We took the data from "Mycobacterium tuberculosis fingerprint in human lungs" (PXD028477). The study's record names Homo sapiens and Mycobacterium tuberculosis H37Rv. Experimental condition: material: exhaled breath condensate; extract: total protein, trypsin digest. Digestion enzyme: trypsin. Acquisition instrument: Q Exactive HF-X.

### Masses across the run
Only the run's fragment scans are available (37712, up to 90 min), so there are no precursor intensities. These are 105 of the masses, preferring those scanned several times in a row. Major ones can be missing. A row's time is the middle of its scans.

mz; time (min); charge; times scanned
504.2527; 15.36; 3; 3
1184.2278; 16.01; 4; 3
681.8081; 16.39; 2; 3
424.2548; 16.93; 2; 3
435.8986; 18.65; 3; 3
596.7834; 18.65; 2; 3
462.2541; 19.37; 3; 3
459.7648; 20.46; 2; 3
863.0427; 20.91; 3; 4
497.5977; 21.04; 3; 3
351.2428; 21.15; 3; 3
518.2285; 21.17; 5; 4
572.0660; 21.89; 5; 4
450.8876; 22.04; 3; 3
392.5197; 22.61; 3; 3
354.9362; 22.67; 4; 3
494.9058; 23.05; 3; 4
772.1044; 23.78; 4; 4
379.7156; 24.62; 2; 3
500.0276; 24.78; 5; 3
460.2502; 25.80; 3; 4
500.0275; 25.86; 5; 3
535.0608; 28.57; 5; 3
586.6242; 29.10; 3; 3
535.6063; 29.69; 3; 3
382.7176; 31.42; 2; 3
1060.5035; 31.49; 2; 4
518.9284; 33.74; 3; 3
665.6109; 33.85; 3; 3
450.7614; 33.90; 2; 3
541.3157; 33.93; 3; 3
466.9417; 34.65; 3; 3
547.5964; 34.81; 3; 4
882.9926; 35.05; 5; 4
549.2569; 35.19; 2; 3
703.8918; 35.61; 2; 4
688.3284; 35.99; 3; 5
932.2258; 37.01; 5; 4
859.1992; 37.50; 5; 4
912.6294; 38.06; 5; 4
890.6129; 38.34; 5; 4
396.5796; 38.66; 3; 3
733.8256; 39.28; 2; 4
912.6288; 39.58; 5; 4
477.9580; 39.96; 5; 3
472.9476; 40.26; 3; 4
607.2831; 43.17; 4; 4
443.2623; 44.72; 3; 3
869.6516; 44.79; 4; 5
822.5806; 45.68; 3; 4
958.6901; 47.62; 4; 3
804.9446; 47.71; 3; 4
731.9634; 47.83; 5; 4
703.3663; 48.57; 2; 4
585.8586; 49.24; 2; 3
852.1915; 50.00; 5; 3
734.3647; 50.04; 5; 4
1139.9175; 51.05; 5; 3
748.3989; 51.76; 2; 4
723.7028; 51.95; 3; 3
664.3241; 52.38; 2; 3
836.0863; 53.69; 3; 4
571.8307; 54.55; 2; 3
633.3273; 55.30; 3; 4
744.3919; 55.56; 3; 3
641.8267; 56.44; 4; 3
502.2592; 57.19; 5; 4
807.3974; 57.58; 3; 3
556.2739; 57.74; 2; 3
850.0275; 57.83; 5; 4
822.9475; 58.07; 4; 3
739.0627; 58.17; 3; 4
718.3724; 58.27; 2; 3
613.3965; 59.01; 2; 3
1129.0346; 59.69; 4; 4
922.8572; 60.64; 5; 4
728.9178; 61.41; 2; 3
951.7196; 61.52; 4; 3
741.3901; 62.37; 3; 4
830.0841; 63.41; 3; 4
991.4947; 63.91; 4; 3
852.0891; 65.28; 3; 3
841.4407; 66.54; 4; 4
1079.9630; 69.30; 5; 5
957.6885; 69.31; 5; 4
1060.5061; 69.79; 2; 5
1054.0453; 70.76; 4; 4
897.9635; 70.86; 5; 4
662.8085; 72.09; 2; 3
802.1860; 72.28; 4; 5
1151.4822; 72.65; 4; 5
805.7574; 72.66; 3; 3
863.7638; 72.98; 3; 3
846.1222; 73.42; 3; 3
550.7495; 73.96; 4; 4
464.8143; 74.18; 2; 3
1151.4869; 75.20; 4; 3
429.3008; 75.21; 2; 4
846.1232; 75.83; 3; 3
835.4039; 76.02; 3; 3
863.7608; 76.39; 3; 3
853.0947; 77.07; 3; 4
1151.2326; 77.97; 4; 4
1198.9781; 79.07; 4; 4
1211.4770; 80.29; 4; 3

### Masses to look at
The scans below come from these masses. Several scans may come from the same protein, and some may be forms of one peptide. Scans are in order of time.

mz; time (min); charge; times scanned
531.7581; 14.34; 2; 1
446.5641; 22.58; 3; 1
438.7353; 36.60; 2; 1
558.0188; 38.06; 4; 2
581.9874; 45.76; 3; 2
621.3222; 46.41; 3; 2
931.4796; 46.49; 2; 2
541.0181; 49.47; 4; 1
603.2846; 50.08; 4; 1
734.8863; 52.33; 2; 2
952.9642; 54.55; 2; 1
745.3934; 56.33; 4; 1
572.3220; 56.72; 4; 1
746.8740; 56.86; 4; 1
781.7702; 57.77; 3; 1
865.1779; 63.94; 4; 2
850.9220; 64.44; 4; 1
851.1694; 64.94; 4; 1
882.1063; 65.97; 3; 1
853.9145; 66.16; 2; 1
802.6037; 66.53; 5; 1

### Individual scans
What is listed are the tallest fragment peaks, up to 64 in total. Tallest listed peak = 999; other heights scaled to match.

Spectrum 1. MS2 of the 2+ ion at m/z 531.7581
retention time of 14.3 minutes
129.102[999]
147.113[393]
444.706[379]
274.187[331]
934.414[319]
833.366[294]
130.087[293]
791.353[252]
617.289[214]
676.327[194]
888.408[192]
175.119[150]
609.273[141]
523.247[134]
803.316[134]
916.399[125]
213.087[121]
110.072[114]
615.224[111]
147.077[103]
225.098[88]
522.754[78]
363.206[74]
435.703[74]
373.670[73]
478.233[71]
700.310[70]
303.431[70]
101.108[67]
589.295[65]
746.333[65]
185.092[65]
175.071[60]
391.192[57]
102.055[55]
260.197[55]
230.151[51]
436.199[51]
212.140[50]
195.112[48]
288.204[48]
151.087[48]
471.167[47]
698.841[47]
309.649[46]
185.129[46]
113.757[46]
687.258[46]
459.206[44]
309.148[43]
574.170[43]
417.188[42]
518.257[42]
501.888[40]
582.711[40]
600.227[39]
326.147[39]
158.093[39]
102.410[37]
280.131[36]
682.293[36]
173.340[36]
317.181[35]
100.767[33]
Top hit: KTSHMDCIK
Reliability: 0.99
Matched peaks: 147.113 y1, 260.197 y2, 363.206 y3, 478.233 y4, 609.273 y5, 746.333 y6, 373.670 y6++, 833.366 y7, 417.188 y7++, 934.414 y8, 230.151 b2, 317.181 b3, 700.310 b6, 803.316 b7, 916.399 b8, 129.102 y1-H2O, 130.087 y1-NH3, 212.140 b2-H2O, 682.293 b6-H2O, 101.108 a1, 888.408 a8, 522.754 precursor-H2O++, 523.247 precursor-NH3++, 326.147 TSH internal, 471.167 SHMD internal, 110.072 immonium H

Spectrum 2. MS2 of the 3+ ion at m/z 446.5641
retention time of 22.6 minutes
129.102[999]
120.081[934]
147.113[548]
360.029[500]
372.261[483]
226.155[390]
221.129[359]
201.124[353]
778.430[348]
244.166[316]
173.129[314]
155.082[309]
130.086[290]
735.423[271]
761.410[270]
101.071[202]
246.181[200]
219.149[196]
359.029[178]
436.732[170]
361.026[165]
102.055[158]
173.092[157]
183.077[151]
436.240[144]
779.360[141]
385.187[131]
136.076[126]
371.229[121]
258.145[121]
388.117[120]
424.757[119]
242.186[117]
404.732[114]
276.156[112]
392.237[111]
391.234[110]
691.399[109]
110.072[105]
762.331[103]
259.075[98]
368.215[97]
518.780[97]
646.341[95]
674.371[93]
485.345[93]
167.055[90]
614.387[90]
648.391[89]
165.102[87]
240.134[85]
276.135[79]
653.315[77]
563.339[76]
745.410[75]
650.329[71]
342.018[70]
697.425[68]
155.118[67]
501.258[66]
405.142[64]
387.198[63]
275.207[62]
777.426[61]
Top hit: EATFQM(+15.99)ELPKK
Reliability: 0.99
Protein: Inter-alpha-trypsin inhibitor heavy chain H4 (ITIH4, Q14624)
Matched peaks: 147.113 y1, 275.207 y2, 372.261 y3, 485.345 y4, 614.387 y5, 518.780 y8++, 129.102 y1-H2O, 130.086 y1-NH3, 697.425 y6-CH4SO, 436.240 y7-H2O++, 436.732 y7-NH3++, 183.077 b2-H2O, 102.055 a1, 173.092 a2, 405.142 QM(+15.99)E internal, 101.071 immonium Q, 120.081 immonium F

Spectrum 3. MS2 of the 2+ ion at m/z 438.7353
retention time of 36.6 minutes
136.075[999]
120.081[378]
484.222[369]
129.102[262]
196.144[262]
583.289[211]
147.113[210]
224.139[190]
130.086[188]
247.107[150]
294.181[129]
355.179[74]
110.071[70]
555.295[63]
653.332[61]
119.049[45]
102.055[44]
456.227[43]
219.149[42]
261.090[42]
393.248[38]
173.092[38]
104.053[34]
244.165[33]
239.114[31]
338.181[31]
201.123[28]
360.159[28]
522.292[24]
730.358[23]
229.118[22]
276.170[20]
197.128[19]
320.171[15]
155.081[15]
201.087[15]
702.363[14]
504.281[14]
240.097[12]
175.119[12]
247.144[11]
Top hit: unknown

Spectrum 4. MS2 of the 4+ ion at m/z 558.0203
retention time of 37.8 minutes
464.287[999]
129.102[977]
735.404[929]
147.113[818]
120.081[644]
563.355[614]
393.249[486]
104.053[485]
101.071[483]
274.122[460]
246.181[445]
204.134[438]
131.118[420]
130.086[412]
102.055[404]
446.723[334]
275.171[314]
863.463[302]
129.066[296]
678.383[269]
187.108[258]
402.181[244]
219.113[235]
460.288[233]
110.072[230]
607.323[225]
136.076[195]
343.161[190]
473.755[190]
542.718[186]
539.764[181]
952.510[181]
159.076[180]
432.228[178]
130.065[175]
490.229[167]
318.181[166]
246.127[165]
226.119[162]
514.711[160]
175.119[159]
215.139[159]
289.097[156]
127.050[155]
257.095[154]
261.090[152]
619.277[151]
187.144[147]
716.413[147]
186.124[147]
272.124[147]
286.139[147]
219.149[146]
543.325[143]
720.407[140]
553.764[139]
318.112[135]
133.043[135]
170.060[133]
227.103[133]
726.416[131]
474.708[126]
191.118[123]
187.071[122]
Top hit: TEVEAGASGYSVTGGGDQGIFVK
Reliability: 0.60
Other candidates: another sequence or form - 0.40
Protein: Protein AHNAK2 (AHNAK2, Q8IVF2), if the peptide is right
Matched peaks: 147.113 y1, 246.181 y2, 393.249 y3, 563.355 y5, 863.463 y8, 129.102 y1-H2O, 130.086 y1-NH3, 553.764 precursor-NH3++++, 318.181 GIF internal, 101.071 immonium Q, 102.055 immonium E, 120.081 immonium F, 136.076 immonium Y

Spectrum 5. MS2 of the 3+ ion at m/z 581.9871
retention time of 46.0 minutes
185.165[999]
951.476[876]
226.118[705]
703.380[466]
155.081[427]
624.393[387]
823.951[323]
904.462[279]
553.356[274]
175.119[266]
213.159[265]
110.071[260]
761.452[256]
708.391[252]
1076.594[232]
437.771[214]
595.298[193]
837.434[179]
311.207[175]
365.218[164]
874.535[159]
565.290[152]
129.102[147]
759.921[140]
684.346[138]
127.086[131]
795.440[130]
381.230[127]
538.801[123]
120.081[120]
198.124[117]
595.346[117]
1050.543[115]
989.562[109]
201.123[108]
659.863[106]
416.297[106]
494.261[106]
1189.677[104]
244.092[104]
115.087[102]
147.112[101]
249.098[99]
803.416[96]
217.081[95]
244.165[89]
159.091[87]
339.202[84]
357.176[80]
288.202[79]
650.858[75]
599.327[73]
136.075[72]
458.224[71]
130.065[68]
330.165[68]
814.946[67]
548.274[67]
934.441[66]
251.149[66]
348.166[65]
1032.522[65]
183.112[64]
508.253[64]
Top hit: PGALSELSDLHAHKLR
Reliability: 0.99
Matched peaks: 175.119 y1, 288.202 y2, 416.297 y3, 553.356 y4, 624.393 y5, 761.452 y6, 381.230 y6++, 874.535 y7, 437.771 y7++, 989.562 y8, 1076.594 y9, 538.801 y9++, 1189.677 y10, 595.346 y10++, 659.863 y11++, 703.380 y12++, 759.921 y13++, 795.440 y14++, 823.951 y15++, 155.081 b2, 226.118 b3, 339.202 b4, 650.858 y11-H2O++, 814.946 y15-H2O++, 127.086 a2, 198.124 a3, 311.207 a4, 183.112 LS-H2O internal, 201.123 LS internal, 217.081 SE internal, 251.149 LH internal, 330.165 LSE internal, 110.071 immonium H

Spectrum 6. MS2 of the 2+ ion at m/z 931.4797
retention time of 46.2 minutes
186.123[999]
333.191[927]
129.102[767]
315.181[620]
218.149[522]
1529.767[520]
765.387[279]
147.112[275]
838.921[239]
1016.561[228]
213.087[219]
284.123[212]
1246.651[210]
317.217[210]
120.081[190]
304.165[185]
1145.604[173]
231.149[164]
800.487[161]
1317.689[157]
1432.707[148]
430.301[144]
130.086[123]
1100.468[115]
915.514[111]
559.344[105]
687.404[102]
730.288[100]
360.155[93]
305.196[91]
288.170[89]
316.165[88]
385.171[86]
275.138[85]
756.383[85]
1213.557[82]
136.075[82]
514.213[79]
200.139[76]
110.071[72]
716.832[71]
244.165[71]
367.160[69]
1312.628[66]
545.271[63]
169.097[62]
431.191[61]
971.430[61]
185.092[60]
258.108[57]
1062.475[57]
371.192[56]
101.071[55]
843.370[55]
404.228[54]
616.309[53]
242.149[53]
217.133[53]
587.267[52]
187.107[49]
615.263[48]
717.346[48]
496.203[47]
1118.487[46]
Top hit: GKFPDATETDLQELVAK
Reliability: 0.99
Matched peaks: 147.112 y1, 218.149 y2, 317.217 y3, 430.301 y4, 559.344 y5, 687.404 y6, 800.487 y7, 915.514 y8, 1016.561 y9, 1145.604 y10, 1246.651 y11, 1317.689 y12, 1432.707 y13, 1529.767 y14, 765.387 y14++, 838.921 y15++, 186.123 b2, 333.191 b3, 545.271 b5, 616.309 b6, 1062.475 b10, 716.832 b13++, 129.102 y1-H2O, 130.086 y1-NH3, 200.139 y2-H2O, 756.383 y14-H2O++, 169.097 b2-NH3, 315.181 b3-H2O, 316.165 b3-NH3, 305.196 a3, 185.092 PD-CO internal, 213.087 PD internal, 242.149 LQ internal, 258.108 QE internal, 284.123 PDA internal, 360.155 FPD internal, 371.192 LQE internal, 385.171 PDAT internal, 431.191 FPDA internal, 514.213 PDATE internal, 615.263 PDATET internal, 101.071 immonium Q, 120.081 immonium F

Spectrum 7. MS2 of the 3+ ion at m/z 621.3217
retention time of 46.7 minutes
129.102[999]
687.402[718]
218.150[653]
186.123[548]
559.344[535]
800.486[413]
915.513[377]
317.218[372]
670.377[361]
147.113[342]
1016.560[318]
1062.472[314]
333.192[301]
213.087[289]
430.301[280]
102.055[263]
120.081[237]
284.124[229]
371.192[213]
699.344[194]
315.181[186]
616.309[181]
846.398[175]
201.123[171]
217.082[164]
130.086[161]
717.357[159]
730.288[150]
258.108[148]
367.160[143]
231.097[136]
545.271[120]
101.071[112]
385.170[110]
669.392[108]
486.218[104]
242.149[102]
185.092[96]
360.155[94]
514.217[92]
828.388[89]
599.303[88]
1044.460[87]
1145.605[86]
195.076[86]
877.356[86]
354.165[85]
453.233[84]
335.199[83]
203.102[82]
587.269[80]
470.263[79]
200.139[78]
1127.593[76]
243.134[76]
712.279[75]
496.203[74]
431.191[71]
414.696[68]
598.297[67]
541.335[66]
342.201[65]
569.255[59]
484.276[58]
The same neutral mass as scan 6, at another charge and at about the same time. The peaks in common include scan 6's y3, y4, y5, y6, y7, y8, y9 and y10.
Top hit: GKFPDATETDLQELVAK
Reliability: 0.99
Matched peaks: 147.113 y1, 218.150 y2, 317.218 y3, 430.301 y4, 559.344 y5, 687.402 y6, 800.486 y7, 915.513 y8, 1016.560 y9, 1145.605 y10, 186.123 b2, 333.192 b3, 545.271 b5, 616.309 b6, 717.357 b7, 846.398 b8, 1062.472 b10, 129.102 y1-H2O, 130.086 y1-NH3, 200.139 y2-H2O, 201.123 y2-NH3, 541.335 y5-H2O, 669.392 y6-H2O, 670.377 y6-NH3, 335.199 y6-H2O++, 1127.593 y10-H2O, 315.181 b3-H2O, 598.297 b6-H2O, 699.344 b7-H2O, 828.388 b8-H2O, 414.696 b8-H2O++, 1044.460 b10-H2O, 185.092 PD-CO internal, 203.102 TE-CO internal, 213.087 PD internal, 217.082 TD internal, 231.097 TE internal, 242.149 LQ internal, 243.134 EL internal, 258.108 QE internal, 284.124 PDA internal, 342.201 ELV internal, 360.155 FPD internal, 371.192 LQE internal, 385.170 PDAT internal, 431.191 FPDA internal, 470.263 QELV internal, 484.276 LQEL internal, 486.218 DLQE internal, 514.217 PDATE internal, 101.071 immonium Q, 102.055 immonium E, 120.081 immonium F

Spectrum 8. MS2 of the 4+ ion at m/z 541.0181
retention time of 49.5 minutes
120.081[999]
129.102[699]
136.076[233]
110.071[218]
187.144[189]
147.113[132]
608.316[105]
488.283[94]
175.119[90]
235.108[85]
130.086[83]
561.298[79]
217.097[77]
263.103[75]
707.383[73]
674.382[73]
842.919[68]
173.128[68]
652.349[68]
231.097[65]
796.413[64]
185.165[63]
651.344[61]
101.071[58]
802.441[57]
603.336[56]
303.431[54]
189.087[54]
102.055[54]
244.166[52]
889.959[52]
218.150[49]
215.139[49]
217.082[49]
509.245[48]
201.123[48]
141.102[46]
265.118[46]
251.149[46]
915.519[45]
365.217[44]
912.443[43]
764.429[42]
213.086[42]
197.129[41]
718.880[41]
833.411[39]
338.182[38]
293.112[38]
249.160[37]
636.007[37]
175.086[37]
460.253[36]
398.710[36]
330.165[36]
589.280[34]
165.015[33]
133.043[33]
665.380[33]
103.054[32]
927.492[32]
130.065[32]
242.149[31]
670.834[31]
Top hit: FDTISEKTSDQIHFFFAK
Reliability: 0.90
Protein: Antithrombin-III (SERPINC1, P01008)
Matched peaks: 147.113 y1, 218.150 y2, 365.217 y3, 796.413 y6, 398.710 y6++, 670.834 y11++, 842.919 y14++, 263.103 b2, 129.102 y1-H2O, 130.086 y1-NH3, 201.123 y2-NH3, 235.108 a2, 330.165 DTI internal, 101.071 immonium Q, 102.055 immonium E, 110.071 immonium H, 120.081 immonium F

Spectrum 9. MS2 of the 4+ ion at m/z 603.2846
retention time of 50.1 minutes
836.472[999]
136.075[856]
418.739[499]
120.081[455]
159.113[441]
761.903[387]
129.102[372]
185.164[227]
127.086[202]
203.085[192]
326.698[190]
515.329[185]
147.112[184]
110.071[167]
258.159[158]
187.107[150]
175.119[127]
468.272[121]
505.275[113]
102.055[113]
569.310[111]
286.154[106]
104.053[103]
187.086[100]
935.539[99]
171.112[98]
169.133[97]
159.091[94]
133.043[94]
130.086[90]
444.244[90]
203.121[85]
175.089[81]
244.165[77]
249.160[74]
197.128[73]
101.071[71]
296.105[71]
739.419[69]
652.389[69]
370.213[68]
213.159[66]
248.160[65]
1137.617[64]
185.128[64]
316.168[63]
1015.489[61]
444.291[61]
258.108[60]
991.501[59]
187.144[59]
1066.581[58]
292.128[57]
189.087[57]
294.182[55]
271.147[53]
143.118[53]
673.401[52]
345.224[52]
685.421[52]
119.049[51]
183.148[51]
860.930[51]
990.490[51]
Top hit: SVDDYQEC(+57.02)YLAMVPSHAVVAR
Reliability: 0.99
Matched peaks: 175.119 y1, 345.224 y3, 444.291 y4, 515.329 y5, 652.389 y6, 326.698 y6++, 739.419 y7, 370.213 y7++, 836.472 y8, 418.739 y8++, 935.539 y9, 468.272 y9++, 1066.581 y10, 1137.617 y11, 569.310 y11++, 187.107 b2, 159.113 a2, 143.118 AV-CO internal, 169.133 VP-CO internal, 171.112 AV internal, 175.089 AM-CO internal, 185.128 LA internal, 197.128 VP internal, 203.085 AM internal, 258.108 QE internal, 292.128 YQ internal, 316.168 LAM internal, 101.071 immonium Q, 102.055 immonium E, 104.053 immonium M, 110.071 immonium H, 133.043 immonium C(cam), 136.075 immonium Y

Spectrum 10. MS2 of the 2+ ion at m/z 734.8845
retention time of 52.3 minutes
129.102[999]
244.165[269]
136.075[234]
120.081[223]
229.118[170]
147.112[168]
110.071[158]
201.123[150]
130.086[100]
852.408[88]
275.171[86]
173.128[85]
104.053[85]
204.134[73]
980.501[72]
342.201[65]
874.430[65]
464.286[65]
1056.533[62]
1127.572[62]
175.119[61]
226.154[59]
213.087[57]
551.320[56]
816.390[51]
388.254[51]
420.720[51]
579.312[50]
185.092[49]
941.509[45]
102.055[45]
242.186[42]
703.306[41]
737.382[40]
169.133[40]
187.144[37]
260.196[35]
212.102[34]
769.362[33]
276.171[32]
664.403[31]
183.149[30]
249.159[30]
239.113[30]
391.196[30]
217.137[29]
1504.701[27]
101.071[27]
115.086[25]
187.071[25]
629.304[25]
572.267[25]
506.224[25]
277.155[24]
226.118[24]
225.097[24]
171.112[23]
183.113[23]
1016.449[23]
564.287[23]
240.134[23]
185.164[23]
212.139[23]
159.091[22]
Top hit: DLLFKDSADGFLK
Reliability: 0.99
Matched peaks: 147.112 y1, 260.196 y2, 464.286 y4, 579.312 y5, 737.382 y7, 852.408 y8, 980.501 y9, 1127.572 y10, 564.287 y10++, 229.118 b2, 342.201 b3, 129.102 y1-H2O, 130.086 y1-NH3, 242.186 y2-H2O, 201.123 a2, 391.196 FKD internal, 120.081 immonium F
Looks chimeric with: IMKGEADAMSLDGGYLYIAGK, charge 3, m/z 735.02; its peaks: 204.134 y2, 275.171 y3, 388.254 y4, 551.320 y5, 664.403 y6, 816.390 b8, 941.509 y9, 1056.533 y10

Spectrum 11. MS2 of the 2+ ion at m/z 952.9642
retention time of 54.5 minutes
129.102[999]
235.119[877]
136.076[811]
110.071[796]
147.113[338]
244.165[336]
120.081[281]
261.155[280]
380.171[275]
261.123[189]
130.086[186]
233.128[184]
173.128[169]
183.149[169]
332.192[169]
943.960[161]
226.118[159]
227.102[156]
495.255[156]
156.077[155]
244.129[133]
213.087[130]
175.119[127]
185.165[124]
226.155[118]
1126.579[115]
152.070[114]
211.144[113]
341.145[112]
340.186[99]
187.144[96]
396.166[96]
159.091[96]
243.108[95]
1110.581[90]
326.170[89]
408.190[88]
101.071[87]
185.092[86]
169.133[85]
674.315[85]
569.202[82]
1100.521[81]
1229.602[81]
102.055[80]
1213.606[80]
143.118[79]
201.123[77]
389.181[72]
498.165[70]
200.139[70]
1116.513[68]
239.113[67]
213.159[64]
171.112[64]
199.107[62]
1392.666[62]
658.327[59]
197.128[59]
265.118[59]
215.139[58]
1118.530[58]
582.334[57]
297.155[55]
Top hit: HPYFYAP(+15.99)ELLYYANK
Reliability: 0.25
Other candidates: another sequence or form - 0.75
Matched peaks: 147.113 y1, 261.155 y2, 332.192 y3, 495.255 y4, 658.327 y5, 1126.579 y9, 235.119 b2, 129.102 y1-H2O, 130.086 y1-NH3, 244.129 y2-NH3, 380.171 b3-H2O, 1116.513 b9-H2O, 1229.602 b10-H2O, 1392.666 b11-H2O, 943.960 precursor-H2O++, 185.092 AP(+15.99) internal, 233.128 PY-CO internal, 261.123 PY internal, 408.190 PYF internal, 102.055 immonium E, 110.071 immonium H, 120.081 immonium F, 136.076 immonium Y

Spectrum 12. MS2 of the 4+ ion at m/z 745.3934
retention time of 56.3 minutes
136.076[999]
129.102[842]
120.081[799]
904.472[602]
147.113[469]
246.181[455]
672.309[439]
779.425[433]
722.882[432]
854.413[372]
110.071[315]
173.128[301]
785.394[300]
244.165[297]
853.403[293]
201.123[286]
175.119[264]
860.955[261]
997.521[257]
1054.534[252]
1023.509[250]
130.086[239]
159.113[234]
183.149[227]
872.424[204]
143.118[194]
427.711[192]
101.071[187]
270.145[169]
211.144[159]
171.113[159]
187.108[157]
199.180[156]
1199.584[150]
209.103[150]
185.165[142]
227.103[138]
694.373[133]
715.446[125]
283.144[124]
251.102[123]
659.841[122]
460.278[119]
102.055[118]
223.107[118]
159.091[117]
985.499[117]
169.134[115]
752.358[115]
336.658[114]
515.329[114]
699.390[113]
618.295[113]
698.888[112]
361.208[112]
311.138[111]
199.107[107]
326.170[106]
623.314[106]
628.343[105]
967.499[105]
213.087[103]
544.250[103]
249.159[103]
Top hit: AHTSFQISLSVSYIGSRPASNMAIVDVK
Reliability: 0.99
Matched peaks: 147.113 y1, 246.181 y2, 361.208 y3, 460.278 y4, 694.373 y13++, 722.882 y14++, 779.425 y15++, 860.955 y16++, 904.472 y17++, 997.521 y19++, 209.103 b2, 544.250 b5, 672.309 b6, 336.658 b6++, 785.394 b7, 872.424 b8, 129.102 y1-H2O, 130.086 y1-NH3, 854.413 b8-H2O, 427.711 b8-H2O++, 967.499 b9-H2O, 1054.534 b10-H2O, 143.118 IG-CO internal, 159.113 SV-CO internal, 171.113 IG internal, 173.128 IS-CO internal, 187.108 SV internal, 201.123 IS internal, 223.107 SY-CO internal, 251.102 SY internal, 101.071 immonium Q, 110.071 immonium H, 120.081 immonium F, 136.076 immonium Y

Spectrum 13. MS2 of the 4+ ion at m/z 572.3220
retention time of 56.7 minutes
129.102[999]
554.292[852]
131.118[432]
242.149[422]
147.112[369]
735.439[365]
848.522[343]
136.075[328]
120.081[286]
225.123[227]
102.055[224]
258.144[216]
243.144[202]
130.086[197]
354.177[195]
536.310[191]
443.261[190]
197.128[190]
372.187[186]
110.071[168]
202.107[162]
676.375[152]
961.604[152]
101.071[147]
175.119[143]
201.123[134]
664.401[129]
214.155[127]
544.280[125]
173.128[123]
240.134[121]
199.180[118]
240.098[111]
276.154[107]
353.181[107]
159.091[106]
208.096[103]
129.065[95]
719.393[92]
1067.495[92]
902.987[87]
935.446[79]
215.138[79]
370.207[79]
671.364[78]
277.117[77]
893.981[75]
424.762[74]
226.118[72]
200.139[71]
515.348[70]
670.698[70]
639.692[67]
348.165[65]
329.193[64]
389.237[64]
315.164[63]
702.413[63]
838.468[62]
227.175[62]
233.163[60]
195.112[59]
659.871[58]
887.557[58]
Top hit: LQQLEDKLNNELLAKFLEK
Reliability: 0.99
Matched peaks: 147.112 y1, 276.154 y2, 389.237 y3, 536.310 y4, 664.401 y5, 735.439 y6, 848.522 y7, 424.762 y7++, 961.604 y8, 659.871 y11++, 639.692 y16+++, 242.149 b2, 370.207 b3, 129.102 y1-H2O, 130.086 y1-NH3, 258.144 y2-H2O, 893.981 y15-NH3++, 225.123 b2-NH3, 353.181 b3-NH3, 214.155 a2, 101.071 immonium Q, 102.055 immonium E, 120.081 immonium F

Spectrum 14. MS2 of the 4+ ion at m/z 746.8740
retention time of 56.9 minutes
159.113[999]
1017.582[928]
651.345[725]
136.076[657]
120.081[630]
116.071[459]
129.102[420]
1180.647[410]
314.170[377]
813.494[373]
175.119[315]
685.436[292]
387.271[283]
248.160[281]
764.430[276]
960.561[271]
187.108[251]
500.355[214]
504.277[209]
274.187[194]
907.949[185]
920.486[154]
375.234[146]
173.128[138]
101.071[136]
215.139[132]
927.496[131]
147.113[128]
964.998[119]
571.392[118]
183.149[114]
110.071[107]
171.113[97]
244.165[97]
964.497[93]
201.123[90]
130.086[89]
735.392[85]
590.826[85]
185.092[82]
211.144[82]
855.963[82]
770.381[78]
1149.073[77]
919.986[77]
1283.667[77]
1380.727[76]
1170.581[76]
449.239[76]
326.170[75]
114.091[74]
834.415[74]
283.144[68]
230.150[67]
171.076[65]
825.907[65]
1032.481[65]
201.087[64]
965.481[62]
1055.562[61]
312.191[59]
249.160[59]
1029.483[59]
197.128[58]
Top hit: LPMNKDVC(+57.02)DEGNTKVLDQYIFELSR
Reliability: 0.90
Matched peaks: 175.119 y1, 375.234 y3, 504.277 y4, 651.345 y5, 764.430 y6, 927.496 y7, 1055.562 y8, 1170.581 y9, 1283.667 y10, 211.144 b2, 907.949 b16++, 1029.483 b18++, 183.149 a2, 101.071 immonium Q, 120.081 immonium F, 136.076 immonium Y

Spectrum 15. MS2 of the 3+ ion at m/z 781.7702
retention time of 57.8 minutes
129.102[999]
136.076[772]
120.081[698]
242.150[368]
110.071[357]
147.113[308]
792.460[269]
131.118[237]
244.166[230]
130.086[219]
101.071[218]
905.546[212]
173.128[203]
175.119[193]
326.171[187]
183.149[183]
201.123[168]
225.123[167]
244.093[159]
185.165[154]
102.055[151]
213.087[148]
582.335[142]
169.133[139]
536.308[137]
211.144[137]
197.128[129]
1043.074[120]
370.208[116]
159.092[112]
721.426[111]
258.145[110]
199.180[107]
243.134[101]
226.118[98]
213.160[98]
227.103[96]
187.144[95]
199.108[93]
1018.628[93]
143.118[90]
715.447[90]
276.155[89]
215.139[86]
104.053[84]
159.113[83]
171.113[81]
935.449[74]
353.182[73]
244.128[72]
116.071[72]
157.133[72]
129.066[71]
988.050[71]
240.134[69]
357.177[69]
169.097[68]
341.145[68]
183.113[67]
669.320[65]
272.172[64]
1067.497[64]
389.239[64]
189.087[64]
Relative to scan 13, the neutral mass is about 57.03 Da heavier. Recurring here: scan 13's b2, b3, y1, y2, y3 and y4. Moved by the same mass: scan 13's y5 to 721.426, y6 to 792.460, y7 to 905.546, y8 to 1018.628.
Top hit: LQQLEDKLNNELLAK(+57.02)FLEK
Reliability: 0.90
Matched peaks: 147.113 y1, 276.155 y2, 389.239 y3, 536.308 y4, 721.426 y5, 792.460 y6, 905.546 y7, 1018.628 y8, 242.150 b2, 370.208 b3, 129.102 y1-H2O, 130.086 y1-NH3, 258.145 y2-H2O, 1043.074 y17-NH3++, 225.123 b2-NH3, 353.182 b3-NH3, 357.177 NEL internal, 101.071 immonium Q, 102.055 immonium E, 120.081 immonium F

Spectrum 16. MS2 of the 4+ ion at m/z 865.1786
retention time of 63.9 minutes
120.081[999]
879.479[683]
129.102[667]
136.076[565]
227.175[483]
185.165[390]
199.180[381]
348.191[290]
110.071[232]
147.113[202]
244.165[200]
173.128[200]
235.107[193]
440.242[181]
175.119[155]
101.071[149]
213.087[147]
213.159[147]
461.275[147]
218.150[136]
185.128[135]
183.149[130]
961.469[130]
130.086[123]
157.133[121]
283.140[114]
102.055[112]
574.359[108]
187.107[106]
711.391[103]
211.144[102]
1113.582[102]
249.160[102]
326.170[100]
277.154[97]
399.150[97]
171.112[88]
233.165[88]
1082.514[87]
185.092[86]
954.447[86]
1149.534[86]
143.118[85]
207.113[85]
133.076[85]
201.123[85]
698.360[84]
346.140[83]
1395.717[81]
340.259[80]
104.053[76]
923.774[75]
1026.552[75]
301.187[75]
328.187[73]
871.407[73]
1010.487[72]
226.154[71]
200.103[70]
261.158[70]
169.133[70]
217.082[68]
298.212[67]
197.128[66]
Top hit: unknown

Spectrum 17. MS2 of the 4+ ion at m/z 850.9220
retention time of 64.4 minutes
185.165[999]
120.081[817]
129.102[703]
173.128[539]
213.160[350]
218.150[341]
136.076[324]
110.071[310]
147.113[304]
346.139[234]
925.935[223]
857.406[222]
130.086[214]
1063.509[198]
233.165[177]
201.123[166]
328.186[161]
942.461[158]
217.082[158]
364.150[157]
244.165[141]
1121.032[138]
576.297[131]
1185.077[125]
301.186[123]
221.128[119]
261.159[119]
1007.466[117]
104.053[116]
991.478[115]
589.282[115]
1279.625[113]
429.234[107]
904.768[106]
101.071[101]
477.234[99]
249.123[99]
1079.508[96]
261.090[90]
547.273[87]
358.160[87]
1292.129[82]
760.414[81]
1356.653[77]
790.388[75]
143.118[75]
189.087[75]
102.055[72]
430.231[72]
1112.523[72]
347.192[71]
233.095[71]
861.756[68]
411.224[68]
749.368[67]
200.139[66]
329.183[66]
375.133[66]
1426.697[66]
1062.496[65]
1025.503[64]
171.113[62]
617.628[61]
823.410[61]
Top hit: LVDTFLEDVKNLYHSEAFSINFRDAEEAK
Reliability: 0.99
Matched peaks: 147.113 y1, 218.150 y2, 347.192 y3, 547.273 y5, 1079.508 y9, 1279.625 y11, 1426.697 y12, 749.368 y13++, 857.406 y15++, 925.935 y16++, 617.628 y16+++, 1007.466 y17++, 1121.032 y19++, 1185.077 y20++, 790.388 y20+++, 823.410 y21+++, 1356.653 y23++, 904.768 y23+++, 942.461 y24+++, 991.478 y25+++, 1063.509 y27+++, 213.160 b2, 328.186 b3, 429.234 b4, 576.297 b5, 1292.129 b22++, 861.756 b22+++, 129.102 y1-H2O, 130.086 y1-NH3, 200.139 y2-H2O, 201.123 y2-NH3, 329.183 y3-H2O, 1112.523 y19-NH3++, 411.224 b4-H2O, 185.165 a2, 189.087 DT-CO internal, 217.082 DT internal, 221.128 TF-CO internal, 233.165 FL-CO internal, 249.123 TF internal, 261.159 FL internal, 346.139 DTF-H2O internal, 358.160 LED internal, 364.150 DTF internal, 477.234 DTFL internal, 102.055 immonium E, 110.071 immonium H, 120.081 immonium F, 136.076 immonium Y

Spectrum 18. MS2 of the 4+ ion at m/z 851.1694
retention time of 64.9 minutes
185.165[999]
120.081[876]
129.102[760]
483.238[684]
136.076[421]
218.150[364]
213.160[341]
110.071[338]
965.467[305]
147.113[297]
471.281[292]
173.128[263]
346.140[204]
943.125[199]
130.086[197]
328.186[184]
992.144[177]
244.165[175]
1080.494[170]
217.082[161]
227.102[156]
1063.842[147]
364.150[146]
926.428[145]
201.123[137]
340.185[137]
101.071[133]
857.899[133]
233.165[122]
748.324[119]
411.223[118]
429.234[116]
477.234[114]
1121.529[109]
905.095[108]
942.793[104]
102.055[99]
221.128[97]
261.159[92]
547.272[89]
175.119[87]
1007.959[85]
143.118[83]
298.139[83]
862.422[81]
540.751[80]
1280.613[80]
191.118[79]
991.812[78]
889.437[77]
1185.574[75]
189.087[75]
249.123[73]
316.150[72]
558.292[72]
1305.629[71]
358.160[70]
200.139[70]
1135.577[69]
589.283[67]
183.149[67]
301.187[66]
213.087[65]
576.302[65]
Compared with scan 17, this peptide measures about 0.99 Da heavier. Recurring here: that scan's b2, b3, b4, b5, y1, y2 and y5. Shifted by that mass, divided by the ion's charge: that scan's y9 to 1080.494, y11 to 1280.613, y15++ to 857.899, y16++ to 926.428, y17++ to 1007.959.
Top hit: LVDTFLEDVKNLYHSEAFSIN(+0.98)FRDAEEAK
Reliability: 0.99
Matched peaks: 147.113 y1, 218.150 y2, 547.272 y5, 965.467 y8, 483.238 y8++, 1080.494 y9, 540.751 y9++, 1280.613 y11, 857.899 y15++, 926.428 y16++, 1007.959 y17++, 1121.529 y19++, 1185.574 y20++, 905.095 y23+++, 942.793 y24+++, 991.812 y25+++, 1063.842 y27+++, 213.160 b2, 328.186 b3, 429.234 b4, 576.302 b5, 129.102 y1-H2O, 130.086 y1-NH3, 200.139 y2-H2O, 201.123 y2-NH3, 411.223 b4-H2O, 558.292 b5-H2O, 185.165 a2, 189.087 DT-CO internal, 217.082 DT internal, 221.128 TF-CO internal, 233.165 FL-CO internal, 249.123 TF internal, 261.159 FL internal, 298.139 VDT-H2O internal, 316.150 VDT internal, 346.140 DTF-H2O internal, 358.160 LED internal, 364.150 DTF internal, 477.234 DTFL internal, 102.055 immonium E, 110.071 immonium H, 120.081 immonium F, 136.076 immonium Y, 943.125 y24+++ 13C, 992.144 y25+++ 13C

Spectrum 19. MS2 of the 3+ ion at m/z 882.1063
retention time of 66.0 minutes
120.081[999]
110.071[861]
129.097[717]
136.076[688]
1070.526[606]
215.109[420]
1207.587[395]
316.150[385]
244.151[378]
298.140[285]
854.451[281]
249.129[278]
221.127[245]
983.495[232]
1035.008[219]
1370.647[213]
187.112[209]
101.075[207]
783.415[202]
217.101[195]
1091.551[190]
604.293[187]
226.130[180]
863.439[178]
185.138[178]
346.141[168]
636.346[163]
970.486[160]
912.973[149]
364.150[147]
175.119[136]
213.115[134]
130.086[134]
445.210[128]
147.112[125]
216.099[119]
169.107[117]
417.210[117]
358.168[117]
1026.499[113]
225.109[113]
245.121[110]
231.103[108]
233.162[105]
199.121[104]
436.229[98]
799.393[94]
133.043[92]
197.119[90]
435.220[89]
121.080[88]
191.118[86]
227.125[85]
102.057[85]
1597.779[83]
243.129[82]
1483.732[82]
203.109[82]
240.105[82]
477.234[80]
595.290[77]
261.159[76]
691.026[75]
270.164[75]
Top hit: VDTFLEDVKNLYHSEAFSINFR
Reliability: 0.99
Matched peaks: 175.119 y1, 436.229 y3, 636.346 y5, 783.415 y6, 854.451 y7, 983.495 y8, 1070.526 y9, 1207.587 y10, 604.293 y10++, 1370.647 y11, 1483.732 y12, 1597.779 y13, 799.393 y13++, 863.439 y14++, 912.973 y15++, 970.486 y16++, 1035.008 y17++, 1091.551 y18++, 316.150 b3, 595.290 y10-H2O++, 1026.499 y17-NH3++, 298.140 b3-H2O, 445.210 b4-H2O, 261.159 FL internal, 346.141 DTF-H2O internal, 364.150 DTF internal, 477.234 DTFL internal, 102.057 immonium E, 110.071 immonium H, 120.081 immonium F, 136.076 immonium Y

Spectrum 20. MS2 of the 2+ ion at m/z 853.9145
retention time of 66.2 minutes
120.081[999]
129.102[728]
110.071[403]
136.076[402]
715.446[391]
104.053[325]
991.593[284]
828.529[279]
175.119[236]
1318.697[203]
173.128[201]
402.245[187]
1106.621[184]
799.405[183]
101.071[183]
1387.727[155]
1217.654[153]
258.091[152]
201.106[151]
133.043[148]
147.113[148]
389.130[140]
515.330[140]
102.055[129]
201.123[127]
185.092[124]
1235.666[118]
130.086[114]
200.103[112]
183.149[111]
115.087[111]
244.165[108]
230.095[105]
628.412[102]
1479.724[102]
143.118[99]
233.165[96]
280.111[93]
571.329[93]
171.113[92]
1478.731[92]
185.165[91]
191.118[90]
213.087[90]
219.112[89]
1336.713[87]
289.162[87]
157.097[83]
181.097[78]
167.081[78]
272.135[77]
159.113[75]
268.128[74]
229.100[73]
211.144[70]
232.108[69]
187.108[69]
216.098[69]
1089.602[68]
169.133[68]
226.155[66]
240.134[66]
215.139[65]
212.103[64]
Top hit: MPC(+57.02)T(-18.01)EDYLSLILNR
Reliability: 0.70
Other candidates: MPC(+57.02)TE(-18.01)DYLSLILNR - 0.20
Positional isomers that this scan does not fully resolve.
Matched peaks under the best match: 175.119 y1, 289.162 y2, 402.245 y3, 515.330 y4, 628.412 y5, 715.446 y6, 828.529 y7, 991.593 y8, 1106.621 y9, 1235.666 y10, 1318.697 y11, 1478.731 y12, 229.100 b2, 389.130 b3, 272.135 y2-NH3, 1089.602 y9-NH3, 1217.654 y10-H2O, 201.106 a2, 102.055 immonium E, 104.053 immonium M, 133.043 immonium C(cam), 136.076 immonium Y, 1479.724 y12 13C

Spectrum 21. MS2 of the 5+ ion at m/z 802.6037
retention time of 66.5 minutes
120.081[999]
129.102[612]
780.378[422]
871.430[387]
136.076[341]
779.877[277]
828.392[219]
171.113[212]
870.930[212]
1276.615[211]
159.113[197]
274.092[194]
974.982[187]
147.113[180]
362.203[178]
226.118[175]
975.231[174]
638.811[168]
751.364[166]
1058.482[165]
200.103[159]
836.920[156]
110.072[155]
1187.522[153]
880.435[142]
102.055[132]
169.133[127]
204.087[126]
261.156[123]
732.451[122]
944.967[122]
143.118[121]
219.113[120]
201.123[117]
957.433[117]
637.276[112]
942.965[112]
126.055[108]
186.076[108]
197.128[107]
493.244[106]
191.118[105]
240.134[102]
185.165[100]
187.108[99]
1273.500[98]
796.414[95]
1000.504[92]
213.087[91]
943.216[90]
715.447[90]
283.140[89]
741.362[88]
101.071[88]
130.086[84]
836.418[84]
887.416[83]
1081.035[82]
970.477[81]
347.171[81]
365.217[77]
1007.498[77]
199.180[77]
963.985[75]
Relative to scan 8, the neutral mass is about 1847.94 Da heavier. The peaks in common include that scan's y1, y3 and y6.
Top hit: LGAC(+57.02)NDTLQQLMEVFKFDTISEKTSDQIHFFFAK
Reliability: 0.60
Other candidates: another sequence or form - 0.40
Protein: Antithrombin-III (SERPINC1, P01008), if the peptide is right
Matched peaks: 147.113 y1, 365.217 y3, 796.414 y6, 1007.498 y17++, 1081.035 y18++, 171.113 b2, 129.102 y1-H2O, 130.086 y1-NH3, 201.123 y2-NH3, 143.118 a2, 101.071 immonium Q, 102.055 immonium E, 110.072 immonium H, 120.081 immonium F

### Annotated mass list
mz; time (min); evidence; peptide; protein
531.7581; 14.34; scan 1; KTSHMDCIK; -
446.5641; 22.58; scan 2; EATFQM(+15.99)ELPKK; ITIH4
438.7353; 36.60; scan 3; unassigned; -
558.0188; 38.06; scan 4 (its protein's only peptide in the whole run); TEVEAGASGYSVTGGGDQGIFVK (uncertain); AHNAK2, if the peptide is right (rests on one peptide)
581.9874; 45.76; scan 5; PGALSELSDLHAHKLR; -
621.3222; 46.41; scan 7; GKFPDATETDLQELVAK; -
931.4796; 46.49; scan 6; GKFPDATETDLQELVAK; -
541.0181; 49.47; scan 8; FDTISEKTSDQIHFFFAK; SERPINC1
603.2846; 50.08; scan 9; SVDDYQEC(+57.02)YLAMVPSHAVVAR; -
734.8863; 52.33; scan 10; DLLFKDSADGFLK; -
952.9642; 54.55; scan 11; HPYFYAP(+15.99)ELLYYANK (only a guess); -
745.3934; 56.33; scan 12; AHTSFQISLSVSYIGSRPASNMAIVDVK; -
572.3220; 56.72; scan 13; LQQLEDKLNNELLAKFLEK; -
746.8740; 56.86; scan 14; LPMNKDVC(+57.02)DEGNTKVLDQYIFELSR; -
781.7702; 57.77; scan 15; LQQLEDKLNNELLAK(+57.02)FLEK; -
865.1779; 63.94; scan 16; unassigned; -
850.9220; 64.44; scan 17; LVDTFLEDVKNLYHSEAFSINFRDAEEAK; -
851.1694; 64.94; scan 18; LVDTFLEDVKNLYHSEAFSIN(+0.98)FRDAEEAK; -
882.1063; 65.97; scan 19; VDTFLEDVKNLYHSEAFSINFR; -
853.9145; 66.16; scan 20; MPC(+57.02)T(-18.01)EDYLSLILNR (site uncertain); -
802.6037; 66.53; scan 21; LGAC(+57.02)NDTLQQLMEVFKFDTISEKTSDQIHFFFAK (uncertain); SERPINC1, if the peptide is right